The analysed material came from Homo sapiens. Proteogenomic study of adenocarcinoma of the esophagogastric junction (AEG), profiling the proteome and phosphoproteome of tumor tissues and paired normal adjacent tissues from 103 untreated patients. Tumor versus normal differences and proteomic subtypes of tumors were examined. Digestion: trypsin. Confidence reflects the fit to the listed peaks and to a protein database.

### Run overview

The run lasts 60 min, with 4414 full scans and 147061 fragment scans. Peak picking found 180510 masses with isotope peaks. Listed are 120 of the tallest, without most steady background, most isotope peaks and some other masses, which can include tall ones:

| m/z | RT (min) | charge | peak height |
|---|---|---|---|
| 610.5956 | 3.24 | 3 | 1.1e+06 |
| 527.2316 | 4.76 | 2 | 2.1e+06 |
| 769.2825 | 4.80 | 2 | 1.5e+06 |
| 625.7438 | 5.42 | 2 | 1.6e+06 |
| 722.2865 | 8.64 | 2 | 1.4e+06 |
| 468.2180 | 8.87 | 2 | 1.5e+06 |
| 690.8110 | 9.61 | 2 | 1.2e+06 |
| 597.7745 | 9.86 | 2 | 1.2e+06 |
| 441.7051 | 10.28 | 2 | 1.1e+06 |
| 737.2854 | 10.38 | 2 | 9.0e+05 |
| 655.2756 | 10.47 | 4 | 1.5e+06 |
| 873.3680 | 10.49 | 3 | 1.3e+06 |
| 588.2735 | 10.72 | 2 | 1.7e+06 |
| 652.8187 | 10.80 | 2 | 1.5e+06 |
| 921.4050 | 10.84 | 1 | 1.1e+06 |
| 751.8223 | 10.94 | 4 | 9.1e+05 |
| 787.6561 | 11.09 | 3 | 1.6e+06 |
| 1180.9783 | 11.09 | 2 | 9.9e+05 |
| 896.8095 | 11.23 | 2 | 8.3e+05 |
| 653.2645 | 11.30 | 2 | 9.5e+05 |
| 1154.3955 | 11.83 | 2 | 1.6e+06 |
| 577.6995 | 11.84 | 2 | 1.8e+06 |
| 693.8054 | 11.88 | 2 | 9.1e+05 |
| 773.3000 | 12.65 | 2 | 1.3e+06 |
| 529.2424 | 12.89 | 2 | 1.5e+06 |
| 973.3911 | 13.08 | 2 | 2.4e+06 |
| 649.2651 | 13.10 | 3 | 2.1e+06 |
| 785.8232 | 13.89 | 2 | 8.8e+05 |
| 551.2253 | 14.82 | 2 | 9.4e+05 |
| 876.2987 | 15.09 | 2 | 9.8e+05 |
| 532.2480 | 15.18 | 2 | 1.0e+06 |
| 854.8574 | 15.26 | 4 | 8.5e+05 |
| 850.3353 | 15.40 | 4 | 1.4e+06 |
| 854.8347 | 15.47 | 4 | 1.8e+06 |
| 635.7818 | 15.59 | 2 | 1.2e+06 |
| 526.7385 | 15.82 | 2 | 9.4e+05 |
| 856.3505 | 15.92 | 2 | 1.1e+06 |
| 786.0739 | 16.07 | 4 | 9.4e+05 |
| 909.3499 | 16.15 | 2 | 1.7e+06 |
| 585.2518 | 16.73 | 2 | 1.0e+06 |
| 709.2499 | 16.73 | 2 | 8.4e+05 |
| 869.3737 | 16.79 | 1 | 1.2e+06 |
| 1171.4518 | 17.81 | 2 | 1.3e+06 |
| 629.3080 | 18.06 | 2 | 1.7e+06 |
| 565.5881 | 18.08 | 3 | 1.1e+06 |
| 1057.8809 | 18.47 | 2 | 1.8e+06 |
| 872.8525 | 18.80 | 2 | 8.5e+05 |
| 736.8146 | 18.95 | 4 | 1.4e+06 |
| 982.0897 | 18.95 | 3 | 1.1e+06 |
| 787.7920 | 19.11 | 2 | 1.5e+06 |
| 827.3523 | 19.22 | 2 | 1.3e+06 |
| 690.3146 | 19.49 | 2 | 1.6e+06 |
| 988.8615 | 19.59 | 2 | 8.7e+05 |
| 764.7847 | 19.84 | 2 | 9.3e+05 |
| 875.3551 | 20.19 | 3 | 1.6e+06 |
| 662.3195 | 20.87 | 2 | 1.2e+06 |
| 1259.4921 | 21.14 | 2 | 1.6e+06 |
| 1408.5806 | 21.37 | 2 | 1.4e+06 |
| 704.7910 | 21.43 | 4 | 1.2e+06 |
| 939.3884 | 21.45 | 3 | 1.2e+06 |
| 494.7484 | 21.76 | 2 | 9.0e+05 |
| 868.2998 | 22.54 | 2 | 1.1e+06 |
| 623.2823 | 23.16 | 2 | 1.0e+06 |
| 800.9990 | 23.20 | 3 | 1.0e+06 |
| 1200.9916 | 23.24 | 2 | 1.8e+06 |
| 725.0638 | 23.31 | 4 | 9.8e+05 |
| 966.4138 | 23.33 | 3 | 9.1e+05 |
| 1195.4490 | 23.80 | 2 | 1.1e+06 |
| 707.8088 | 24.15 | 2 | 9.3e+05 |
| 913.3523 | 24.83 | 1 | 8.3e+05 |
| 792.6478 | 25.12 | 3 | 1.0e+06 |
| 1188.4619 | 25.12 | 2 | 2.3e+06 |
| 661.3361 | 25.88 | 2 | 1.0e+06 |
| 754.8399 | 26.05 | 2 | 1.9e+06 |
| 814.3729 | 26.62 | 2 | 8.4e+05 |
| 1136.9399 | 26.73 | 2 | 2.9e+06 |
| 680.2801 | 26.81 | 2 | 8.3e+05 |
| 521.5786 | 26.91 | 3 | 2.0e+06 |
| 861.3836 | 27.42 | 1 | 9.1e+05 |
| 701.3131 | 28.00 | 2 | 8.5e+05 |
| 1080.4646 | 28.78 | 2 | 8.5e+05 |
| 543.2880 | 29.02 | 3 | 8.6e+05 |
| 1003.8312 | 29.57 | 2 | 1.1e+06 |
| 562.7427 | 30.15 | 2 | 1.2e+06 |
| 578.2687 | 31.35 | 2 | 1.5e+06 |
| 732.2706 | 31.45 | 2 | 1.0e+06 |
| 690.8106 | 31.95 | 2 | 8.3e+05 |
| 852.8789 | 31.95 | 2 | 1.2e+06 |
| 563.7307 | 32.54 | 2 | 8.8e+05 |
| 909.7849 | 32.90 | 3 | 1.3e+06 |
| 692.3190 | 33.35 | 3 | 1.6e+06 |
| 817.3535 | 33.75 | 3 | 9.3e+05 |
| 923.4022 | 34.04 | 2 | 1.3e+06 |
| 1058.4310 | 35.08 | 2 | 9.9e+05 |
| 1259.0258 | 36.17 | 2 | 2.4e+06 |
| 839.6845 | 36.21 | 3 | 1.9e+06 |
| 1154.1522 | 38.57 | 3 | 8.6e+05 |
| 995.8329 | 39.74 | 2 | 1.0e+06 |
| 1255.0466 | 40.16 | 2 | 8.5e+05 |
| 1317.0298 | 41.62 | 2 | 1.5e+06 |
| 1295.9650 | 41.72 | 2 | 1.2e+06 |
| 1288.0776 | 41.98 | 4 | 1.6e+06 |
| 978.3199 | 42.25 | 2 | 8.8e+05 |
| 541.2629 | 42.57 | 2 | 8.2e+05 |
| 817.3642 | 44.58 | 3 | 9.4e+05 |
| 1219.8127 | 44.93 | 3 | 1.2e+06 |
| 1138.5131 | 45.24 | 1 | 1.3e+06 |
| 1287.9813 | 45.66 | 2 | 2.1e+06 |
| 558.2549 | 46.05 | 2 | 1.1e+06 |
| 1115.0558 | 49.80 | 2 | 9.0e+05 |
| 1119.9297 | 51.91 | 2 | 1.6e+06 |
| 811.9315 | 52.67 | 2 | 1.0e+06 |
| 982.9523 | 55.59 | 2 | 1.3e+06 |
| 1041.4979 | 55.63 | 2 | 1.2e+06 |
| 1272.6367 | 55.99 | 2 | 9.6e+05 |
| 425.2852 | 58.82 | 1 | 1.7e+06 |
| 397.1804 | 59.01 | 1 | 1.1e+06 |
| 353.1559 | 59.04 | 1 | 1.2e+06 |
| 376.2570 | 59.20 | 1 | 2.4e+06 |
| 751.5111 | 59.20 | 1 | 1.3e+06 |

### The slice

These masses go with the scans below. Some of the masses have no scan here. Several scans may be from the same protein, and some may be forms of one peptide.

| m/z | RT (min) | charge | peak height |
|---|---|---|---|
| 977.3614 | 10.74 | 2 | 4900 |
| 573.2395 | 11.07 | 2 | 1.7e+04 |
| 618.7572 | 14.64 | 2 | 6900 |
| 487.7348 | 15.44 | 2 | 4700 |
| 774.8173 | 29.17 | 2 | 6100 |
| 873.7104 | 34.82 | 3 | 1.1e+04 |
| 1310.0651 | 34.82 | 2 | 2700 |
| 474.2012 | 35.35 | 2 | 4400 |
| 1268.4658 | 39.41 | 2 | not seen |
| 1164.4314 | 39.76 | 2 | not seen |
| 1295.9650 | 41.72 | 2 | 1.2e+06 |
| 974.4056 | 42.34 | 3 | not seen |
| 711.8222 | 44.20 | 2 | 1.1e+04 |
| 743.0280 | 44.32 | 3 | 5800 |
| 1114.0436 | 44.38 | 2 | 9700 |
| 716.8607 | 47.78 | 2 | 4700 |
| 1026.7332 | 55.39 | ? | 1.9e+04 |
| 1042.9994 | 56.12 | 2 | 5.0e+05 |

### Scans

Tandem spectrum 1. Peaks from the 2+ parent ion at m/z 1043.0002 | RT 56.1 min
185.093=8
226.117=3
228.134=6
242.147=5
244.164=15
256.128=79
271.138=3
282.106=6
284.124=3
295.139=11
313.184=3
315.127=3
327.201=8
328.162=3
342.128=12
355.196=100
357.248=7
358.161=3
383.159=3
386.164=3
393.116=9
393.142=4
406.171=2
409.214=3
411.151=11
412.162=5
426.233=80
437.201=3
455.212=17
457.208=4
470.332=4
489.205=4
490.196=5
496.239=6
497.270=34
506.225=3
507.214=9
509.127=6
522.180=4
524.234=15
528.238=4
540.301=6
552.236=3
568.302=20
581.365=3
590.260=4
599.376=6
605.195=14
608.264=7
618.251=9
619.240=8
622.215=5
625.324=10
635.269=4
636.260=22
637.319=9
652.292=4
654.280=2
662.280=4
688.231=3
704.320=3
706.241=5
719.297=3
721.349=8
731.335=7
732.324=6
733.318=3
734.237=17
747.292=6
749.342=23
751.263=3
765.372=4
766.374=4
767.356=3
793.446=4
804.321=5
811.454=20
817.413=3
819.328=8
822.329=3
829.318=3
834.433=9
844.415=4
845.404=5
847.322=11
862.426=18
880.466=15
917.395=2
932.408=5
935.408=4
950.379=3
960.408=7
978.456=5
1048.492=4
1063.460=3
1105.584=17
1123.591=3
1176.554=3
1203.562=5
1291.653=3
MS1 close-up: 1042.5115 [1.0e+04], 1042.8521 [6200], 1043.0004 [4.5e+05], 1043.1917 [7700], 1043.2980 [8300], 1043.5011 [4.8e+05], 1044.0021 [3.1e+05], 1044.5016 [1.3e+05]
Proposed peptides:
- (+42.01)-AAAVAAAGAGEPQS(+79.97)PDELLPK - 99%
Ions assigned: 355.196 = b4, 426.233 = b5, 256.128 = b3, 497.270 = b6, 568.302 = b7, 811.454 = y7, 734.237 = internal-PQS(+79.97)PDE, 455.212 = internal-PDEL, 1105.584 = y10-H3PO4, 244.164 = y2, 605.195 = internal-PQS(+79.97)PD, 342.128 = internal-PDE, 625.324 = b8, 393.116 = internal-PQS(+79.97), 327.201 = a4, 185.093 = b2, 357.248 = y3, 228.134 = a3, 509.127 = internal-S(+79.97)PDE, 599.376 = y5, 242.147 = internal-AAV, 1203.562 = y10, 978.456 = y8, 470.332 = y4, 793.446 = y7-H2O, 284.124 = internal-GEP, 1291.653 = y12-H3PO4, 358.161 = internal-DEL, 226.117 = internal-PQ, 1176.554 = b14-H3PO4, 315.127 = internal-GAGE, 271.138 = internal-AAAG, 313.184 = internal-AAVA, 581.365 = y5-H2O

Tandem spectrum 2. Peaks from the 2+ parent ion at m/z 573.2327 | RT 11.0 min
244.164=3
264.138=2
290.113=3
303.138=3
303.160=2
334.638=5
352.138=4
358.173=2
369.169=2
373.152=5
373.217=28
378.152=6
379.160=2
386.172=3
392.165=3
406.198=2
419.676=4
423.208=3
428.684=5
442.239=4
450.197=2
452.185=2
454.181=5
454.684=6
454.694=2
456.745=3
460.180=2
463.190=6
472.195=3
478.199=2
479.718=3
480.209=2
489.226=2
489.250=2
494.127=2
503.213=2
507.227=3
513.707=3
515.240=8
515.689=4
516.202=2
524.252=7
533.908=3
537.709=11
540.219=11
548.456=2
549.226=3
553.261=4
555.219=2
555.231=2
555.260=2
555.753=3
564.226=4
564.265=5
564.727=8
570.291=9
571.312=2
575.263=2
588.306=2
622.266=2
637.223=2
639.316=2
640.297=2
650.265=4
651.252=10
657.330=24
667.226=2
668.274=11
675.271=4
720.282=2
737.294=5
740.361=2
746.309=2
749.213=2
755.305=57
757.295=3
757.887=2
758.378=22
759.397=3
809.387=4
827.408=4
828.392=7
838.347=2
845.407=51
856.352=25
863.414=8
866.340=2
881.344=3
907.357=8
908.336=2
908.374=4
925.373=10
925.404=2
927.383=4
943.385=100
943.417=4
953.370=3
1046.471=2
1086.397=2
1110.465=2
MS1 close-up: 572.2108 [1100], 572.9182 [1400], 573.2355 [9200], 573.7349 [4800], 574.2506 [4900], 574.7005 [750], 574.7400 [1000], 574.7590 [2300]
Proposed peptides:
- AMSTSQS(+79.97)PTR - 99%
Ions assigned: 943.385 = y8, 755.305 = y6, 845.407 = y8-H3PO4, 373.217 = y3, 856.352 = y7, 657.330 = y6-H3PO4, 758.378 = y7-H3PO4, 668.274 = y5, 537.709 = y9^2+, 540.219 = y4, 925.373 = y8-H2O, 651.252 = y5-NH3, 570.291 = y5-H3PO4, 564.727 = precursor-NH3^2+, 524.252 = precursor-H3PO4^2+, 463.190 = y8-H2O^2+, 378.152 = y6^2+, 428.684 = y7^2+, 737.294 = y6-H2O, 334.638 = y5^2+, 373.152 = b4-H2O, 675.271 = b7-H3PO4, 650.265 = y5-H2O, 564.226 = precursor-H2O^2+, 442.239 = y4-H3PO4, 419.676 = y7-H2O^2+, 423.208 = y8-H3PO4^2+, 472.195 = y8^2+, 290.113 = b3, 838.347 = y7-H2O, 460.180 = b5-H2O, 450.197 = a5, 478.199 = b5

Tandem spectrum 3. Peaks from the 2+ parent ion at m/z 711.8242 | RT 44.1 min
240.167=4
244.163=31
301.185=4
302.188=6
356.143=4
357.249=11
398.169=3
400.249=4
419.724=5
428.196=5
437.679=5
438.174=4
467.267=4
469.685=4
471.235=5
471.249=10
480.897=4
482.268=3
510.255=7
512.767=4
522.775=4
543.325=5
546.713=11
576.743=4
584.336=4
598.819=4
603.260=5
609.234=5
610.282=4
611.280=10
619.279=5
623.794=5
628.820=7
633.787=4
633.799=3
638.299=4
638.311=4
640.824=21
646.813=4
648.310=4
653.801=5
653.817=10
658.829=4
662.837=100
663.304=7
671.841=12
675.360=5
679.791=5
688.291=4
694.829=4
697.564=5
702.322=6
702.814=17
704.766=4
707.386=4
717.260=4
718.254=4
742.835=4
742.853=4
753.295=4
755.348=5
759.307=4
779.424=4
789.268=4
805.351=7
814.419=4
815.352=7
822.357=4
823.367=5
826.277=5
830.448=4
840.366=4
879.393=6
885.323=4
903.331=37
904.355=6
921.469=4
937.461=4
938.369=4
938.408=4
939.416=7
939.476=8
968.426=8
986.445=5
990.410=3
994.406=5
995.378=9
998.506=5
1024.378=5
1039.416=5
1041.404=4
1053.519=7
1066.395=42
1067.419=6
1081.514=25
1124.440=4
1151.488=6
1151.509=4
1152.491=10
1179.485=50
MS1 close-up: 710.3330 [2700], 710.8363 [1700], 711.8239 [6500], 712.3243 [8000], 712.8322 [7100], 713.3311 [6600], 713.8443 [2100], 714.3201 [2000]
Proposed peptides:
- RTS(+79.97)YEWYIPK - 75%
- RT(+79.97)SYEWYIPK - 25%
Ions assigned, assuming the first: 662.837 = precursor-H3PO4^2+, 1179.485 = b8, 1066.395 = b7, 903.331 = b6, 244.163 = y2, 1081.514 = b8-H3PO4, 702.814 = precursor-H2O^2+, 357.249 = y3, 968.426 = b7-H3PO4, 805.351 = b6-H3PO4, 1151.488 = a8, 619.279 = b5-H3PO4, 998.506 = y7, 717.260 = b5, 633.787 = y9^2+, 885.323 = b6-H2O

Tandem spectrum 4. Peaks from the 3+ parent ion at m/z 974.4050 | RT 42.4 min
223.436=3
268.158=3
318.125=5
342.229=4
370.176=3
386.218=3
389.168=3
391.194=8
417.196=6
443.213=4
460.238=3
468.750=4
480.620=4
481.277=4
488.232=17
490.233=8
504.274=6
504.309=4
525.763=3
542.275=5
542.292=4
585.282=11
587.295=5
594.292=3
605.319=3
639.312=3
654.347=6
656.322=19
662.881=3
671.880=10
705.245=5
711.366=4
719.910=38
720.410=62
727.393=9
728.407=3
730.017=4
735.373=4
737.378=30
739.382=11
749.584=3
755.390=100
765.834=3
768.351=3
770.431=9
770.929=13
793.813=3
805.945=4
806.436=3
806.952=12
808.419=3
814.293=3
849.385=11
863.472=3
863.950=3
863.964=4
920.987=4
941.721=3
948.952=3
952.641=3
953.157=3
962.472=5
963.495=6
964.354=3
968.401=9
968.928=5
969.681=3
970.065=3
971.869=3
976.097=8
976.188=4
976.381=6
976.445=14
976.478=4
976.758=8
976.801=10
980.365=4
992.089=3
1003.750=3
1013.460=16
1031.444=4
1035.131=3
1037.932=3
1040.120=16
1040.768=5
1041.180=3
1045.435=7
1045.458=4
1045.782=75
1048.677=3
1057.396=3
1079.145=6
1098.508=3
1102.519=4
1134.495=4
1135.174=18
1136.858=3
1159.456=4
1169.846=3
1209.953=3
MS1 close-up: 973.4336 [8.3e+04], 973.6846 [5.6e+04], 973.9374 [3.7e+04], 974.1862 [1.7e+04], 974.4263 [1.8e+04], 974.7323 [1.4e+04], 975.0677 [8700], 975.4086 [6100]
Proposed peptides:
- GDAEKPEEELEEDDDEELDETLSER - 90%
Ions assigned: 849.385 = y7, 968.401 = precursor-H2O^3+, 391.194 = y3, 504.274 = y4, 962.472 = y8, 968.928 = y16^2+, 980.365 = b17^2+, 1098.508 = b10, 605.319 = y5, 793.813 = b14^2+, 971.869 = b17-NH3^2+

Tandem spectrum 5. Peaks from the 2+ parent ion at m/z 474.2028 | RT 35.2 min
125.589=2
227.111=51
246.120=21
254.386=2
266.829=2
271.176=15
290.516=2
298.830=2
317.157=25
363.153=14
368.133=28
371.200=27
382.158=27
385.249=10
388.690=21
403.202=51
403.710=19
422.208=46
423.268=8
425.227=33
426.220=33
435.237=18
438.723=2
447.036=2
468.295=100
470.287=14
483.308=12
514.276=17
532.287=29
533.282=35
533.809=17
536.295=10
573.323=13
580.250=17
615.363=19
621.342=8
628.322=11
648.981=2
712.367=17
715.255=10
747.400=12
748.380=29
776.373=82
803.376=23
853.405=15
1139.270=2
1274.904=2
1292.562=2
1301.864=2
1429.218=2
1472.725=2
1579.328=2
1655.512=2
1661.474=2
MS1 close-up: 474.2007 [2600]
Proposed peptides: unidentified

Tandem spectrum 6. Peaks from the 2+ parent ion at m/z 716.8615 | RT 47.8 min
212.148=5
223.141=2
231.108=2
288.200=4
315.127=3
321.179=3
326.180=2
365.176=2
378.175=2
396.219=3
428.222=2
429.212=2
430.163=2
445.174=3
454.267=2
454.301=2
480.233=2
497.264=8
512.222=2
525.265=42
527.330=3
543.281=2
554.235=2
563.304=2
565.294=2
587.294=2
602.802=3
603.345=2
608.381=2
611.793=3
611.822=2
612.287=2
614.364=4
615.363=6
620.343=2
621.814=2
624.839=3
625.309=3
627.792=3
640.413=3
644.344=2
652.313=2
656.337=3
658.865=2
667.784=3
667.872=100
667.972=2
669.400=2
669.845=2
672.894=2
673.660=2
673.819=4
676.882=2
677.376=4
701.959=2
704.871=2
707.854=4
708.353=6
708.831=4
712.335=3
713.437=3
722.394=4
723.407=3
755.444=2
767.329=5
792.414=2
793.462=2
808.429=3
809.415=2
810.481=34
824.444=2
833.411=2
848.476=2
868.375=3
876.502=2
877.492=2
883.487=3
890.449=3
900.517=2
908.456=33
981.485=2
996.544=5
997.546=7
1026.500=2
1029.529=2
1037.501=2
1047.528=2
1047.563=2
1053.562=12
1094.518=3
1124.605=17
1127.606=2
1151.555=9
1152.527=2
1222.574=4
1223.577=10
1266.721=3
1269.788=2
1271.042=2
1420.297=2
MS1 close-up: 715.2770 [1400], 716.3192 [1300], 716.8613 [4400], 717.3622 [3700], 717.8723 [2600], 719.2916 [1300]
Proposed peptides: no confident match

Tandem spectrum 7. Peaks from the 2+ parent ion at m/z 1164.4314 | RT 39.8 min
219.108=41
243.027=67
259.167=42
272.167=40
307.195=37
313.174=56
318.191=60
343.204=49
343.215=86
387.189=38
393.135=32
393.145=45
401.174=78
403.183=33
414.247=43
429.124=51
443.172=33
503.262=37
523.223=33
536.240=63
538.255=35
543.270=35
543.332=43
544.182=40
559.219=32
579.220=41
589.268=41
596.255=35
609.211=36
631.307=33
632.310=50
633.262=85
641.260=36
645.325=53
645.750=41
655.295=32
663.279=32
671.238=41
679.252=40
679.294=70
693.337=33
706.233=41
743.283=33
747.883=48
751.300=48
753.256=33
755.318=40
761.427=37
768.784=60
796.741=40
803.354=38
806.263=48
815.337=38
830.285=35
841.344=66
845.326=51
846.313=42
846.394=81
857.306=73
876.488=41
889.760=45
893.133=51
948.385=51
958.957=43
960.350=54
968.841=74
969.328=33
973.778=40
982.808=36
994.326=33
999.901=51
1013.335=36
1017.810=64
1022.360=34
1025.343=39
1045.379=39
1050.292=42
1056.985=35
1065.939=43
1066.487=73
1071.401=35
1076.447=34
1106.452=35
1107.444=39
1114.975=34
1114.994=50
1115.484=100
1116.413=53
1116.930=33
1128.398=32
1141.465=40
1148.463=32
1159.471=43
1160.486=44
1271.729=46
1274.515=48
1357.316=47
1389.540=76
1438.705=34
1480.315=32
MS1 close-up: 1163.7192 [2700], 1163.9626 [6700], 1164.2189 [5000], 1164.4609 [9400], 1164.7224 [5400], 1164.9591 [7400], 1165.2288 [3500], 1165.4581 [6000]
Proposed peptides:
- VWDYNYDDES(+79.97)DSDTEAAPR - 80%
- VWDYNYDDESDS(+79.97)DTEAAPR - 5%
Ions assigned, assuming the first: 846.394 = y8, 401.174 = b3, 1389.540 = y13-H3PO4, 841.344 = b6, 343.204 = y3, 1274.515 = y12-H3PO4, 414.247 = y4, 1159.471 = y11-H3PO4, 272.167 = y2, 1013.335 = y17-NH3^2+, 1071.401 = b8, 1128.398 = y10

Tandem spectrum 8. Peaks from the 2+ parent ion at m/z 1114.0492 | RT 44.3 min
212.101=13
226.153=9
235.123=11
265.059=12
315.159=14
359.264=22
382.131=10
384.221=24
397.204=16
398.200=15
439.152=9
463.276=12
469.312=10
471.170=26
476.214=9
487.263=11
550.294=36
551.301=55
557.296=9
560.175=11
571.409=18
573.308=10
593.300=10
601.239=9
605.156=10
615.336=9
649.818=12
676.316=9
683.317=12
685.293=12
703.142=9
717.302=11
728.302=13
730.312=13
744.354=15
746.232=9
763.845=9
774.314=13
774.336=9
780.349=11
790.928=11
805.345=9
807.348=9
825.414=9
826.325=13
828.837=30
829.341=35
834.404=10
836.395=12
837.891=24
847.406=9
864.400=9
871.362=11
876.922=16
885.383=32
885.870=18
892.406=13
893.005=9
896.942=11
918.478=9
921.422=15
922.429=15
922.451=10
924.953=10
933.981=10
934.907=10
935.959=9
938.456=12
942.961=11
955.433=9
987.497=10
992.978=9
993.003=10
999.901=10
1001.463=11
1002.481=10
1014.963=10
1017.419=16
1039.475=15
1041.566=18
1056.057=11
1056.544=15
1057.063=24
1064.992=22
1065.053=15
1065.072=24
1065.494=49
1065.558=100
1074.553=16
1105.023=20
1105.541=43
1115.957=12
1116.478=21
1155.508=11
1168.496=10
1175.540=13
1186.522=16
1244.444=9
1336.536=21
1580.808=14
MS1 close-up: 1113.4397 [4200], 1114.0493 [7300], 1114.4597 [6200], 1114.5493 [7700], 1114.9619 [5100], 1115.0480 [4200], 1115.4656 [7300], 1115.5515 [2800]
Proposed peptides:
- KPSAPS(+79.97)PPDQTPEEDLVIVK - 85%
Ions assigned: 1105.541 = precursor-NH3^2+, 550.294 = b6-H3PO4, 829.341 = b15^2+ isotope, 885.383 = b16^2+, 828.837 = b15^2+, 471.170 = internal-PEED, 384.221 = b4, 359.264 = y3, 1105.023 = precursor-H2O^2+, 571.409 = y5, 1041.566 = y9, 1186.522 = b11, 1065.053 = precursor-H3PO4^2+, 728.302 = b7-NH3, 683.317 = internal-PEEDLV, 836.395 = b16-H3PO4^2+, 463.276 = b5-H2O, 1001.463 = y18^2+, 1168.496 = b11-H2O, 934.907 = b17^2+, 593.300 = b12-H3PO4^2+, 922.451 = y16^2+, 987.497 = b10-H3PO4, 992.978 = y18-NH3^2+, 226.153 = b2

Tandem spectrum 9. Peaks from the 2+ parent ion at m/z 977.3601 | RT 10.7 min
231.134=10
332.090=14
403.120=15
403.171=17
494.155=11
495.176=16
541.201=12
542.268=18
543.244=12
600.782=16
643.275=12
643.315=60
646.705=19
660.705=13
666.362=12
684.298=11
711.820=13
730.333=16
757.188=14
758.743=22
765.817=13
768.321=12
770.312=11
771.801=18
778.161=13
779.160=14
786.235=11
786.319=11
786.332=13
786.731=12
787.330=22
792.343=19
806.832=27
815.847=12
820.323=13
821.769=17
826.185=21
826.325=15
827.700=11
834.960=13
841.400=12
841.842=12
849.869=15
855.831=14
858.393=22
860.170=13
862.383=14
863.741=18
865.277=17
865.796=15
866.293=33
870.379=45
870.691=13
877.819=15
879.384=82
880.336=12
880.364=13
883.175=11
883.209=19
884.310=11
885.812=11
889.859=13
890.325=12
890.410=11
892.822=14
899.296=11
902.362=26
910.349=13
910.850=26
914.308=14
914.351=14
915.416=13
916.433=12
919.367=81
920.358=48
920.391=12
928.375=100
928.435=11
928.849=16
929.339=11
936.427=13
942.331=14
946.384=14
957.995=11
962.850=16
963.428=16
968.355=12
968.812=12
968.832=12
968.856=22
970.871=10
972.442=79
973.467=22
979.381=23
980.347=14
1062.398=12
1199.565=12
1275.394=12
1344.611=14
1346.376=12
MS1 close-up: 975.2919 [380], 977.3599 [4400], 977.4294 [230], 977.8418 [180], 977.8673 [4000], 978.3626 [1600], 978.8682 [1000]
Proposed peptides:
- S(+79.97)SSS(+79.97)TGSEVGGQSTGSNHK - 20%
- SSS(+79.97)S(+79.97)TGSEVGGQSTGSNHK - 15%
- S(+79.97)SSST(+79.97)GSEVGGQSTGSNHK - 15%
- S(+79.97)SS(+79.97)STGSEVGGQSTGSNHK - 10%
Ions assigned, assuming the first: 928.375 = precursor-H3PO4^2+, 972.442 = y10, 643.315 = y6, 806.832 = y16^2+, 968.856 = precursor-NH3^2+, 883.209 = b8, 542.268 = y5, 600.782 = y12^2+, 1344.611 = y14, 968.355 = precursor-H2O^2+, 841.842 = y17-NH3^2+, 884.310 = b9-H3PO4

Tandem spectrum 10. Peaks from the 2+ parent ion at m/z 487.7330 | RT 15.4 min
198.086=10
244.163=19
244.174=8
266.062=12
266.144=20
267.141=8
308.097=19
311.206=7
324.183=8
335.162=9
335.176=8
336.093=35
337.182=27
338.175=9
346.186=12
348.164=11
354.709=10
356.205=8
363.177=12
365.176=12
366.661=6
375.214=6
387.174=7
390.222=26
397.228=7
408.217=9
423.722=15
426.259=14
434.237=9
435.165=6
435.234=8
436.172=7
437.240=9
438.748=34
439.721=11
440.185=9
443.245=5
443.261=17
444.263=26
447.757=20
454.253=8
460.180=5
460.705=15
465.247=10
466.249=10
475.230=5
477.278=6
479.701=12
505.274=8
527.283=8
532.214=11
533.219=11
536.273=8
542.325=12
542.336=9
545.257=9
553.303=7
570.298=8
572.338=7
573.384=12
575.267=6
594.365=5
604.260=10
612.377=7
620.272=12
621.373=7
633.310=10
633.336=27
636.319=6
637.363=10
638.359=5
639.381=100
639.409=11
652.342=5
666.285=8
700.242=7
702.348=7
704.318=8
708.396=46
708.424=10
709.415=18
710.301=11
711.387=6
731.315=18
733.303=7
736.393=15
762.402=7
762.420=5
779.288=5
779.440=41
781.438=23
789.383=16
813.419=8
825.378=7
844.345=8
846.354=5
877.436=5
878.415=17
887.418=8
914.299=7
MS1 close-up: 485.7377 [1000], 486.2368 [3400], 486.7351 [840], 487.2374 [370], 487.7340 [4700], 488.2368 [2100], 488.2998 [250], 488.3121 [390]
Proposed peptides:
- PAS(+79.97)PVAQPK - 99%
Ions assigned: 639.381 = y6, 708.396 = y7-H3PO4, 779.440 = y8-H3PO4, 336.093 = b3, 438.748 = precursor-H3PO4^2+, 633.336 = b7-H3PO4, 390.222 = y8-H3PO4^2+, 244.163 = y2, 308.097 = a3, 731.315 = b7, 443.261 = y4, 542.325 = y5, 532.214 = b5, 354.709 = y7-H3PO4^2+, 434.237 = b5-H3PO4, 335.176 = b4-H3PO4, 505.274 = b6-H3PO4, 435.165 = internal-AS(+79.97)PV

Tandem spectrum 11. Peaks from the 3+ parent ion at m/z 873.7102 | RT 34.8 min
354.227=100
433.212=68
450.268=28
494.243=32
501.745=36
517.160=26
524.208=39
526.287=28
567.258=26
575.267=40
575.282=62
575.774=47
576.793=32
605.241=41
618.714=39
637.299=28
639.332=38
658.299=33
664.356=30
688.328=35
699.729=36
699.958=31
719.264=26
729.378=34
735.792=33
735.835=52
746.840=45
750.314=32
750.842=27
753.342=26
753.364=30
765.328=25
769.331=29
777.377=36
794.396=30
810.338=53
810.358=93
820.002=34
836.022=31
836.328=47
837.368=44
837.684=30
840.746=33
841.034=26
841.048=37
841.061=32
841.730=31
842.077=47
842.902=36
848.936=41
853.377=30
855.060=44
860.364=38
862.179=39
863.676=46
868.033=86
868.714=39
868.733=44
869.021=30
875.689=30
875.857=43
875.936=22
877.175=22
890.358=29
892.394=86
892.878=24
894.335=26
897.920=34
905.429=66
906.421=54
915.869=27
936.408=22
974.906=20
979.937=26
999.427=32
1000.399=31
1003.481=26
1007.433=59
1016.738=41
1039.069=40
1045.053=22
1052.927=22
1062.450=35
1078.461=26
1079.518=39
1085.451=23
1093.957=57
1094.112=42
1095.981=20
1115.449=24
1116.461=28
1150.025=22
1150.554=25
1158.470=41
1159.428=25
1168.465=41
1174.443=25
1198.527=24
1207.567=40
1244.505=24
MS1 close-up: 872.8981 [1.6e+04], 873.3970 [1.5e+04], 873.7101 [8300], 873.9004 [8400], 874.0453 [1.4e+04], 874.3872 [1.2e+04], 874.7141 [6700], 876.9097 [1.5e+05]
Proposed peptides:
- RKS(+79.97)PLQDPFPEEDYSSTEGSGGR - 90%
Ions assigned: 354.227 = b3-H3PO4, 810.358 = b13^2+, 868.033 = precursor-NH3^3+, 433.212 = y5, 905.429 = b7, 575.282 = b9^2+, 1093.957 = b18^2+, 837.368 = y9, 639.332 = b11-H3PO4^2+, 501.745 = b8^2+, 842.902 = b14-H3PO4^2+, 688.328 = b11^2+, 735.792 = y14^2+, 841.061 = precursor-H3PO4^3+, 1116.461 = y11 isotope, 526.287 = b9-H3PO4^2+, 1244.505 = y12, 1115.449 = y11, 1085.451 = b18-NH3^2+

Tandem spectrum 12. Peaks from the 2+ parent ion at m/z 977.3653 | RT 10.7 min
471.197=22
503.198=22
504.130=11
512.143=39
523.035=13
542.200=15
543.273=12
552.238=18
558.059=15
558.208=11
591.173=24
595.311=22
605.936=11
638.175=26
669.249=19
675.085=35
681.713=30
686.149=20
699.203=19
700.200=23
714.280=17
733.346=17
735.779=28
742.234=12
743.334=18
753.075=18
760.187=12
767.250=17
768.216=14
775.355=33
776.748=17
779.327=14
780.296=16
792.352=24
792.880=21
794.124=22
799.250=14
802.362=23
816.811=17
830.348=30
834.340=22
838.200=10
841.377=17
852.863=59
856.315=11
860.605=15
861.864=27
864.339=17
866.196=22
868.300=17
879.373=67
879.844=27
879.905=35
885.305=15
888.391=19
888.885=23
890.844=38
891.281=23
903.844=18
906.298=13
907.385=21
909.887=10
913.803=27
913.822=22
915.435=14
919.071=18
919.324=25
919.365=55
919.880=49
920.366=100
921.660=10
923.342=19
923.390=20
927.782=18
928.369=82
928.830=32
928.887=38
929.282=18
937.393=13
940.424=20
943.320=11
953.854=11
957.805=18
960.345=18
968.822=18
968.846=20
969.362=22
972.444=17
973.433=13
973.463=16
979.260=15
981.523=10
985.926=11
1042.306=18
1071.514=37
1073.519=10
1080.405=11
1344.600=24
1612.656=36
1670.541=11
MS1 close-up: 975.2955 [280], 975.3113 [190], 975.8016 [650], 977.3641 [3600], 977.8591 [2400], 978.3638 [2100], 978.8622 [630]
Proposed peptides:
- S(+79.97)SS(+79.97)STGSEVGGQSTGSNHK - 20%
- S(+79.97)SSS(+79.97)TGSEVGGQSTGSNHK - 20%
- S(+79.97)S(+79.97)SSTGSEVGGQSTGSNHK - 20%
- S(+79.97)SSST(+79.97)GSEVGGQSTGSNHK - 15%
Ions assigned, assuming the first: 928.369 = precursor-H3PO4^2+, 512.143 = b5-H3PO4, 1071.514 = y11, 1344.600 = y14, 968.846 = precursor-NH3^2+, 972.444 = y10, 841.377 = y8-NH3, 915.435 = y9, 1670.541 = b17

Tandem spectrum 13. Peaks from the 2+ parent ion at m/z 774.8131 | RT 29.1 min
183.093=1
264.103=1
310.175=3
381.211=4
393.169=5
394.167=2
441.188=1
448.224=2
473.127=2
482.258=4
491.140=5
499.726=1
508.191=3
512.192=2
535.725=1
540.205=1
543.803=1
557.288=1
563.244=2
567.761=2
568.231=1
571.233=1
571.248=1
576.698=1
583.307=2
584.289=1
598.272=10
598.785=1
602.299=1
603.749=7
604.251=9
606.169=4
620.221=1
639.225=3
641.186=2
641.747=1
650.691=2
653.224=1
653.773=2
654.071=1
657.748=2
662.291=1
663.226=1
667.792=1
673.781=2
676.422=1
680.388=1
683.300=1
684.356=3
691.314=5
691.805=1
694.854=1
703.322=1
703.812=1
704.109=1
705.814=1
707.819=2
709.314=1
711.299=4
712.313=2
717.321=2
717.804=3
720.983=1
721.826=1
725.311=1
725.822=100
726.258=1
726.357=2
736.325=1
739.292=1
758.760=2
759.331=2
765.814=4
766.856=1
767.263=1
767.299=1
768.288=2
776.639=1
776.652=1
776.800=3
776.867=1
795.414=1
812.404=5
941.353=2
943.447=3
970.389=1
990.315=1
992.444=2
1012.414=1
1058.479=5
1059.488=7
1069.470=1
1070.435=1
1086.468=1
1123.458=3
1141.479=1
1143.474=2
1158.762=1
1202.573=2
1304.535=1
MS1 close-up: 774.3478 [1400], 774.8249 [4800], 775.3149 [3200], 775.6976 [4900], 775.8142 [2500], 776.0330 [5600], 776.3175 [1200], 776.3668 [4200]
Proposed peptides:
- S(+79.97)WHDMQTTTAYK - 99%
Ions assigned: 725.822 = precursor-H3PO4^2+, 598.272 = y10^2+, 1058.479 = y9, 691.314 = y11^2+, 491.140 = b3, 812.404 = y7, 393.169 = b3-H3PO4, 482.258 = y4, 381.211 = y3, 606.169 = b4, 765.814 = precursor-H2O^2+, 508.191 = b4-H3PO4, 310.175 = y2, 684.356 = y6, 639.225 = b5-H3PO4, 943.447 = y8, 583.307 = y5, 473.127 = b3-H2O, 512.192 = internal-HDMQ, 1141.479 = b10-H3PO4, 1304.535 = b11-H3PO4, 767.299 = b6-H3PO4, 535.725 = b9-H3PO4^2+, 571.248 = b10-H3PO4^2+, 620.221 = b10^2+, 1070.435 = b9-H3PO4

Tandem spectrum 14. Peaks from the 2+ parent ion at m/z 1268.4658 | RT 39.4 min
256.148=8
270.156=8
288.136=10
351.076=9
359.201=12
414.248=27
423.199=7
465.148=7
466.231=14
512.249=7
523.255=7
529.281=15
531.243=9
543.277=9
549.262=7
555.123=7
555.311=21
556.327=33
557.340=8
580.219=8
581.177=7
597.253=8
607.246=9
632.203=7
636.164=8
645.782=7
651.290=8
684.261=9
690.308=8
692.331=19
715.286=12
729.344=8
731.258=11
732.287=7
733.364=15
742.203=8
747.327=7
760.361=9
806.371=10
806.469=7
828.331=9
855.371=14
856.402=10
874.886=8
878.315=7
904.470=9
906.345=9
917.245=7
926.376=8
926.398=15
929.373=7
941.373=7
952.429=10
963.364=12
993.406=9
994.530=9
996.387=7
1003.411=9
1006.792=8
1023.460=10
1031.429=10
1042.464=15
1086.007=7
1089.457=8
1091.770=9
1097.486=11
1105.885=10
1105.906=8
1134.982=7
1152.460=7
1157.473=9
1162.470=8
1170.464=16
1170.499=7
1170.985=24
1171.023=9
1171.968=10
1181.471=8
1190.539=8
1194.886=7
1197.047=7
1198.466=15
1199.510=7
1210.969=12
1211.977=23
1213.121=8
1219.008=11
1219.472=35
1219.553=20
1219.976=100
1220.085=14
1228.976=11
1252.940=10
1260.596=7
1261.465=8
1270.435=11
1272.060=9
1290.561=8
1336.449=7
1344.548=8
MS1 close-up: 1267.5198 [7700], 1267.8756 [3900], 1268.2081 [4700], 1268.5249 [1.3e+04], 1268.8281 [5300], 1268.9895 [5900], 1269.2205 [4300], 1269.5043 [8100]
Proposed peptides:
- KVWDYNYDDES(+79.97)DS(+79.97)DTEAAPR - 55%
- KVWDYNYDDES(+79.97)DSDT(+79.97)EAAPR - 10%
- KVWDYNY(+79.97)DDESDS(+79.97)DTEAAPR - 10%
- KVWDYNYDDESDS(+79.97)DT(+79.97)EAAPR - 5%
Ions assigned, assuming the first: 1219.472 = precursor-H3PO4^2+, 414.248 = b3, 692.331 = b5, 529.281 = b4, 952.429 = b7-NH3, 806.371 = b6, 1105.885 = y18-H3PO4^2+, 926.376 = y8, 1181.471 = b9-H2O, 512.249 = b4-NH3, 1199.510 = b9

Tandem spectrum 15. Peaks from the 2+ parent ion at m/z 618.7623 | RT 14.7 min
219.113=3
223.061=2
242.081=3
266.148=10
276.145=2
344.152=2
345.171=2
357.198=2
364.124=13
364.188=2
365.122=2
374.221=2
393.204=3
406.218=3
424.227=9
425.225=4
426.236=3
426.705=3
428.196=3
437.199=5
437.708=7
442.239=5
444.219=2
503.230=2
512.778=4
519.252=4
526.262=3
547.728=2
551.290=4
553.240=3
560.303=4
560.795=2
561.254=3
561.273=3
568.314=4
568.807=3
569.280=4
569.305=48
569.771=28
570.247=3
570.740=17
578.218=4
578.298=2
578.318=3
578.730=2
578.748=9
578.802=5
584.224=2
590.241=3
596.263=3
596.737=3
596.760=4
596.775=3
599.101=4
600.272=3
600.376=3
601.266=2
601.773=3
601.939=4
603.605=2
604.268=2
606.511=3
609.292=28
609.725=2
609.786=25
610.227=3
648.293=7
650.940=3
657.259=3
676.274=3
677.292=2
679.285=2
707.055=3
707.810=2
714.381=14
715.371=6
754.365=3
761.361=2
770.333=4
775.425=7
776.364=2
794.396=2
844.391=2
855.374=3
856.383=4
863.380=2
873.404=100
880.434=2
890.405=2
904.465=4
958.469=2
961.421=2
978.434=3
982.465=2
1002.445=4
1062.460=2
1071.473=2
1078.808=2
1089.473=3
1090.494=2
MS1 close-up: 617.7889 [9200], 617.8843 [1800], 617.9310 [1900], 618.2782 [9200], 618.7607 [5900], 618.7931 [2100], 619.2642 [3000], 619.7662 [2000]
Proposed peptides:
- S(+79.97)PVPQESQER - 40%
Ions assigned: 873.404 = y7, 569.771 = precursor-H3PO4^2+, 364.124 = b3, 266.148 = b3-H3PO4, 648.293 = y5, 437.199 = y7^2+, 519.252 = y4, 856.383 = y7-NH3, 570.247 = internal-PQESQ, 526.262 = y9-H2O^2+, 428.196 = y7-H2O^2+, 776.364 = y6

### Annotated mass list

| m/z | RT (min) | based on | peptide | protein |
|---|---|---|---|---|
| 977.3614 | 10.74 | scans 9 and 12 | S(+79.97)SS(+79.97)STGSEVGGQSTGSNHK (only a guess) | TNRC6B, if the peptide is right |
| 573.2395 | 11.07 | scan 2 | AMSTSQS(+79.97)PTR | ZKSCAN8 |
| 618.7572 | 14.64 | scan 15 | S(+79.97)PVPQESQER (only a guess) | ZKSCAN8, if the peptide is right |
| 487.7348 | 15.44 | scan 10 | PAS(+79.97)PVAQPK | RBM33 |
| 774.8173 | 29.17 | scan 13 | S(+79.97)WHDMQTTTAYK | TPD52L1 |
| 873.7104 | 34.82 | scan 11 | RKS(+79.97)PLQDPFPEEDYSSTEGSGGR | IFNAR2 |
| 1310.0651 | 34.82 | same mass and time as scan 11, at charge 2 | RKS(+79.97)PLQDPFPEEDYSSTEGSGGR | IFNAR2 |
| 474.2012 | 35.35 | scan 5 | unlabelled | - |
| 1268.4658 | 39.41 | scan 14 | KVWDYNYDDES(+79.97)DS(+79.97)DTEAAPR (uncertain) | IFNAR2, if the peptide is right |
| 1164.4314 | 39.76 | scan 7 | VWDYNYDDES(+79.97)DSDTEAAPR (site uncertain) | IFNAR2 |
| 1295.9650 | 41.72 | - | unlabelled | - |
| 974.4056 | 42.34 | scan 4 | GDAEKPEEELEEDDDEELDETLSER | TOMM22 |
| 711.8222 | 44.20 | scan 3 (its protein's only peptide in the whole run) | RTS(+79.97)YEWYIPK (site uncertain) | TRAPPC11 (rests on one peptide) |
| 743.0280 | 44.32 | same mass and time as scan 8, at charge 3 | KPSAPS(+79.97)PPDQTPEEDLVIVK | ZKSCAN8 |
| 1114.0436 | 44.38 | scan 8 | KPSAPS(+79.97)PPDQTPEEDLVIVK | ZKSCAN8 |
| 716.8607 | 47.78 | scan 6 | unlabelled | - |
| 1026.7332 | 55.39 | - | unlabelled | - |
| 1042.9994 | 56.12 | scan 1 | (+42.01)-AAAVAAAGAGEPQS(+79.97)PDELLPK | TOMM22 |

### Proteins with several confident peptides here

- Scans 1 and 4: 2 peptides of Mitochondrial import receptor subunit TOM22 homolog (TOMM22, Q9NS69). These scans cover residues 2-47 of its 142 residues.
- Scans 2 and 8: 2 peptides of Zinc finger protein with KRAB and SCAN domains 8 (ZKSCAN8, Q15776). These scans cover residues 7-26 and 187-196 of its 578 residues. Scan 15 may belong here too.
- Scans 7 and 11: 2 peptides of Interferon alpha/beta receptor 2 (IFNAR2, P48551). These scans cover residues 313-331 and 398-420 of its 515 residues. Scan 14 may belong here too.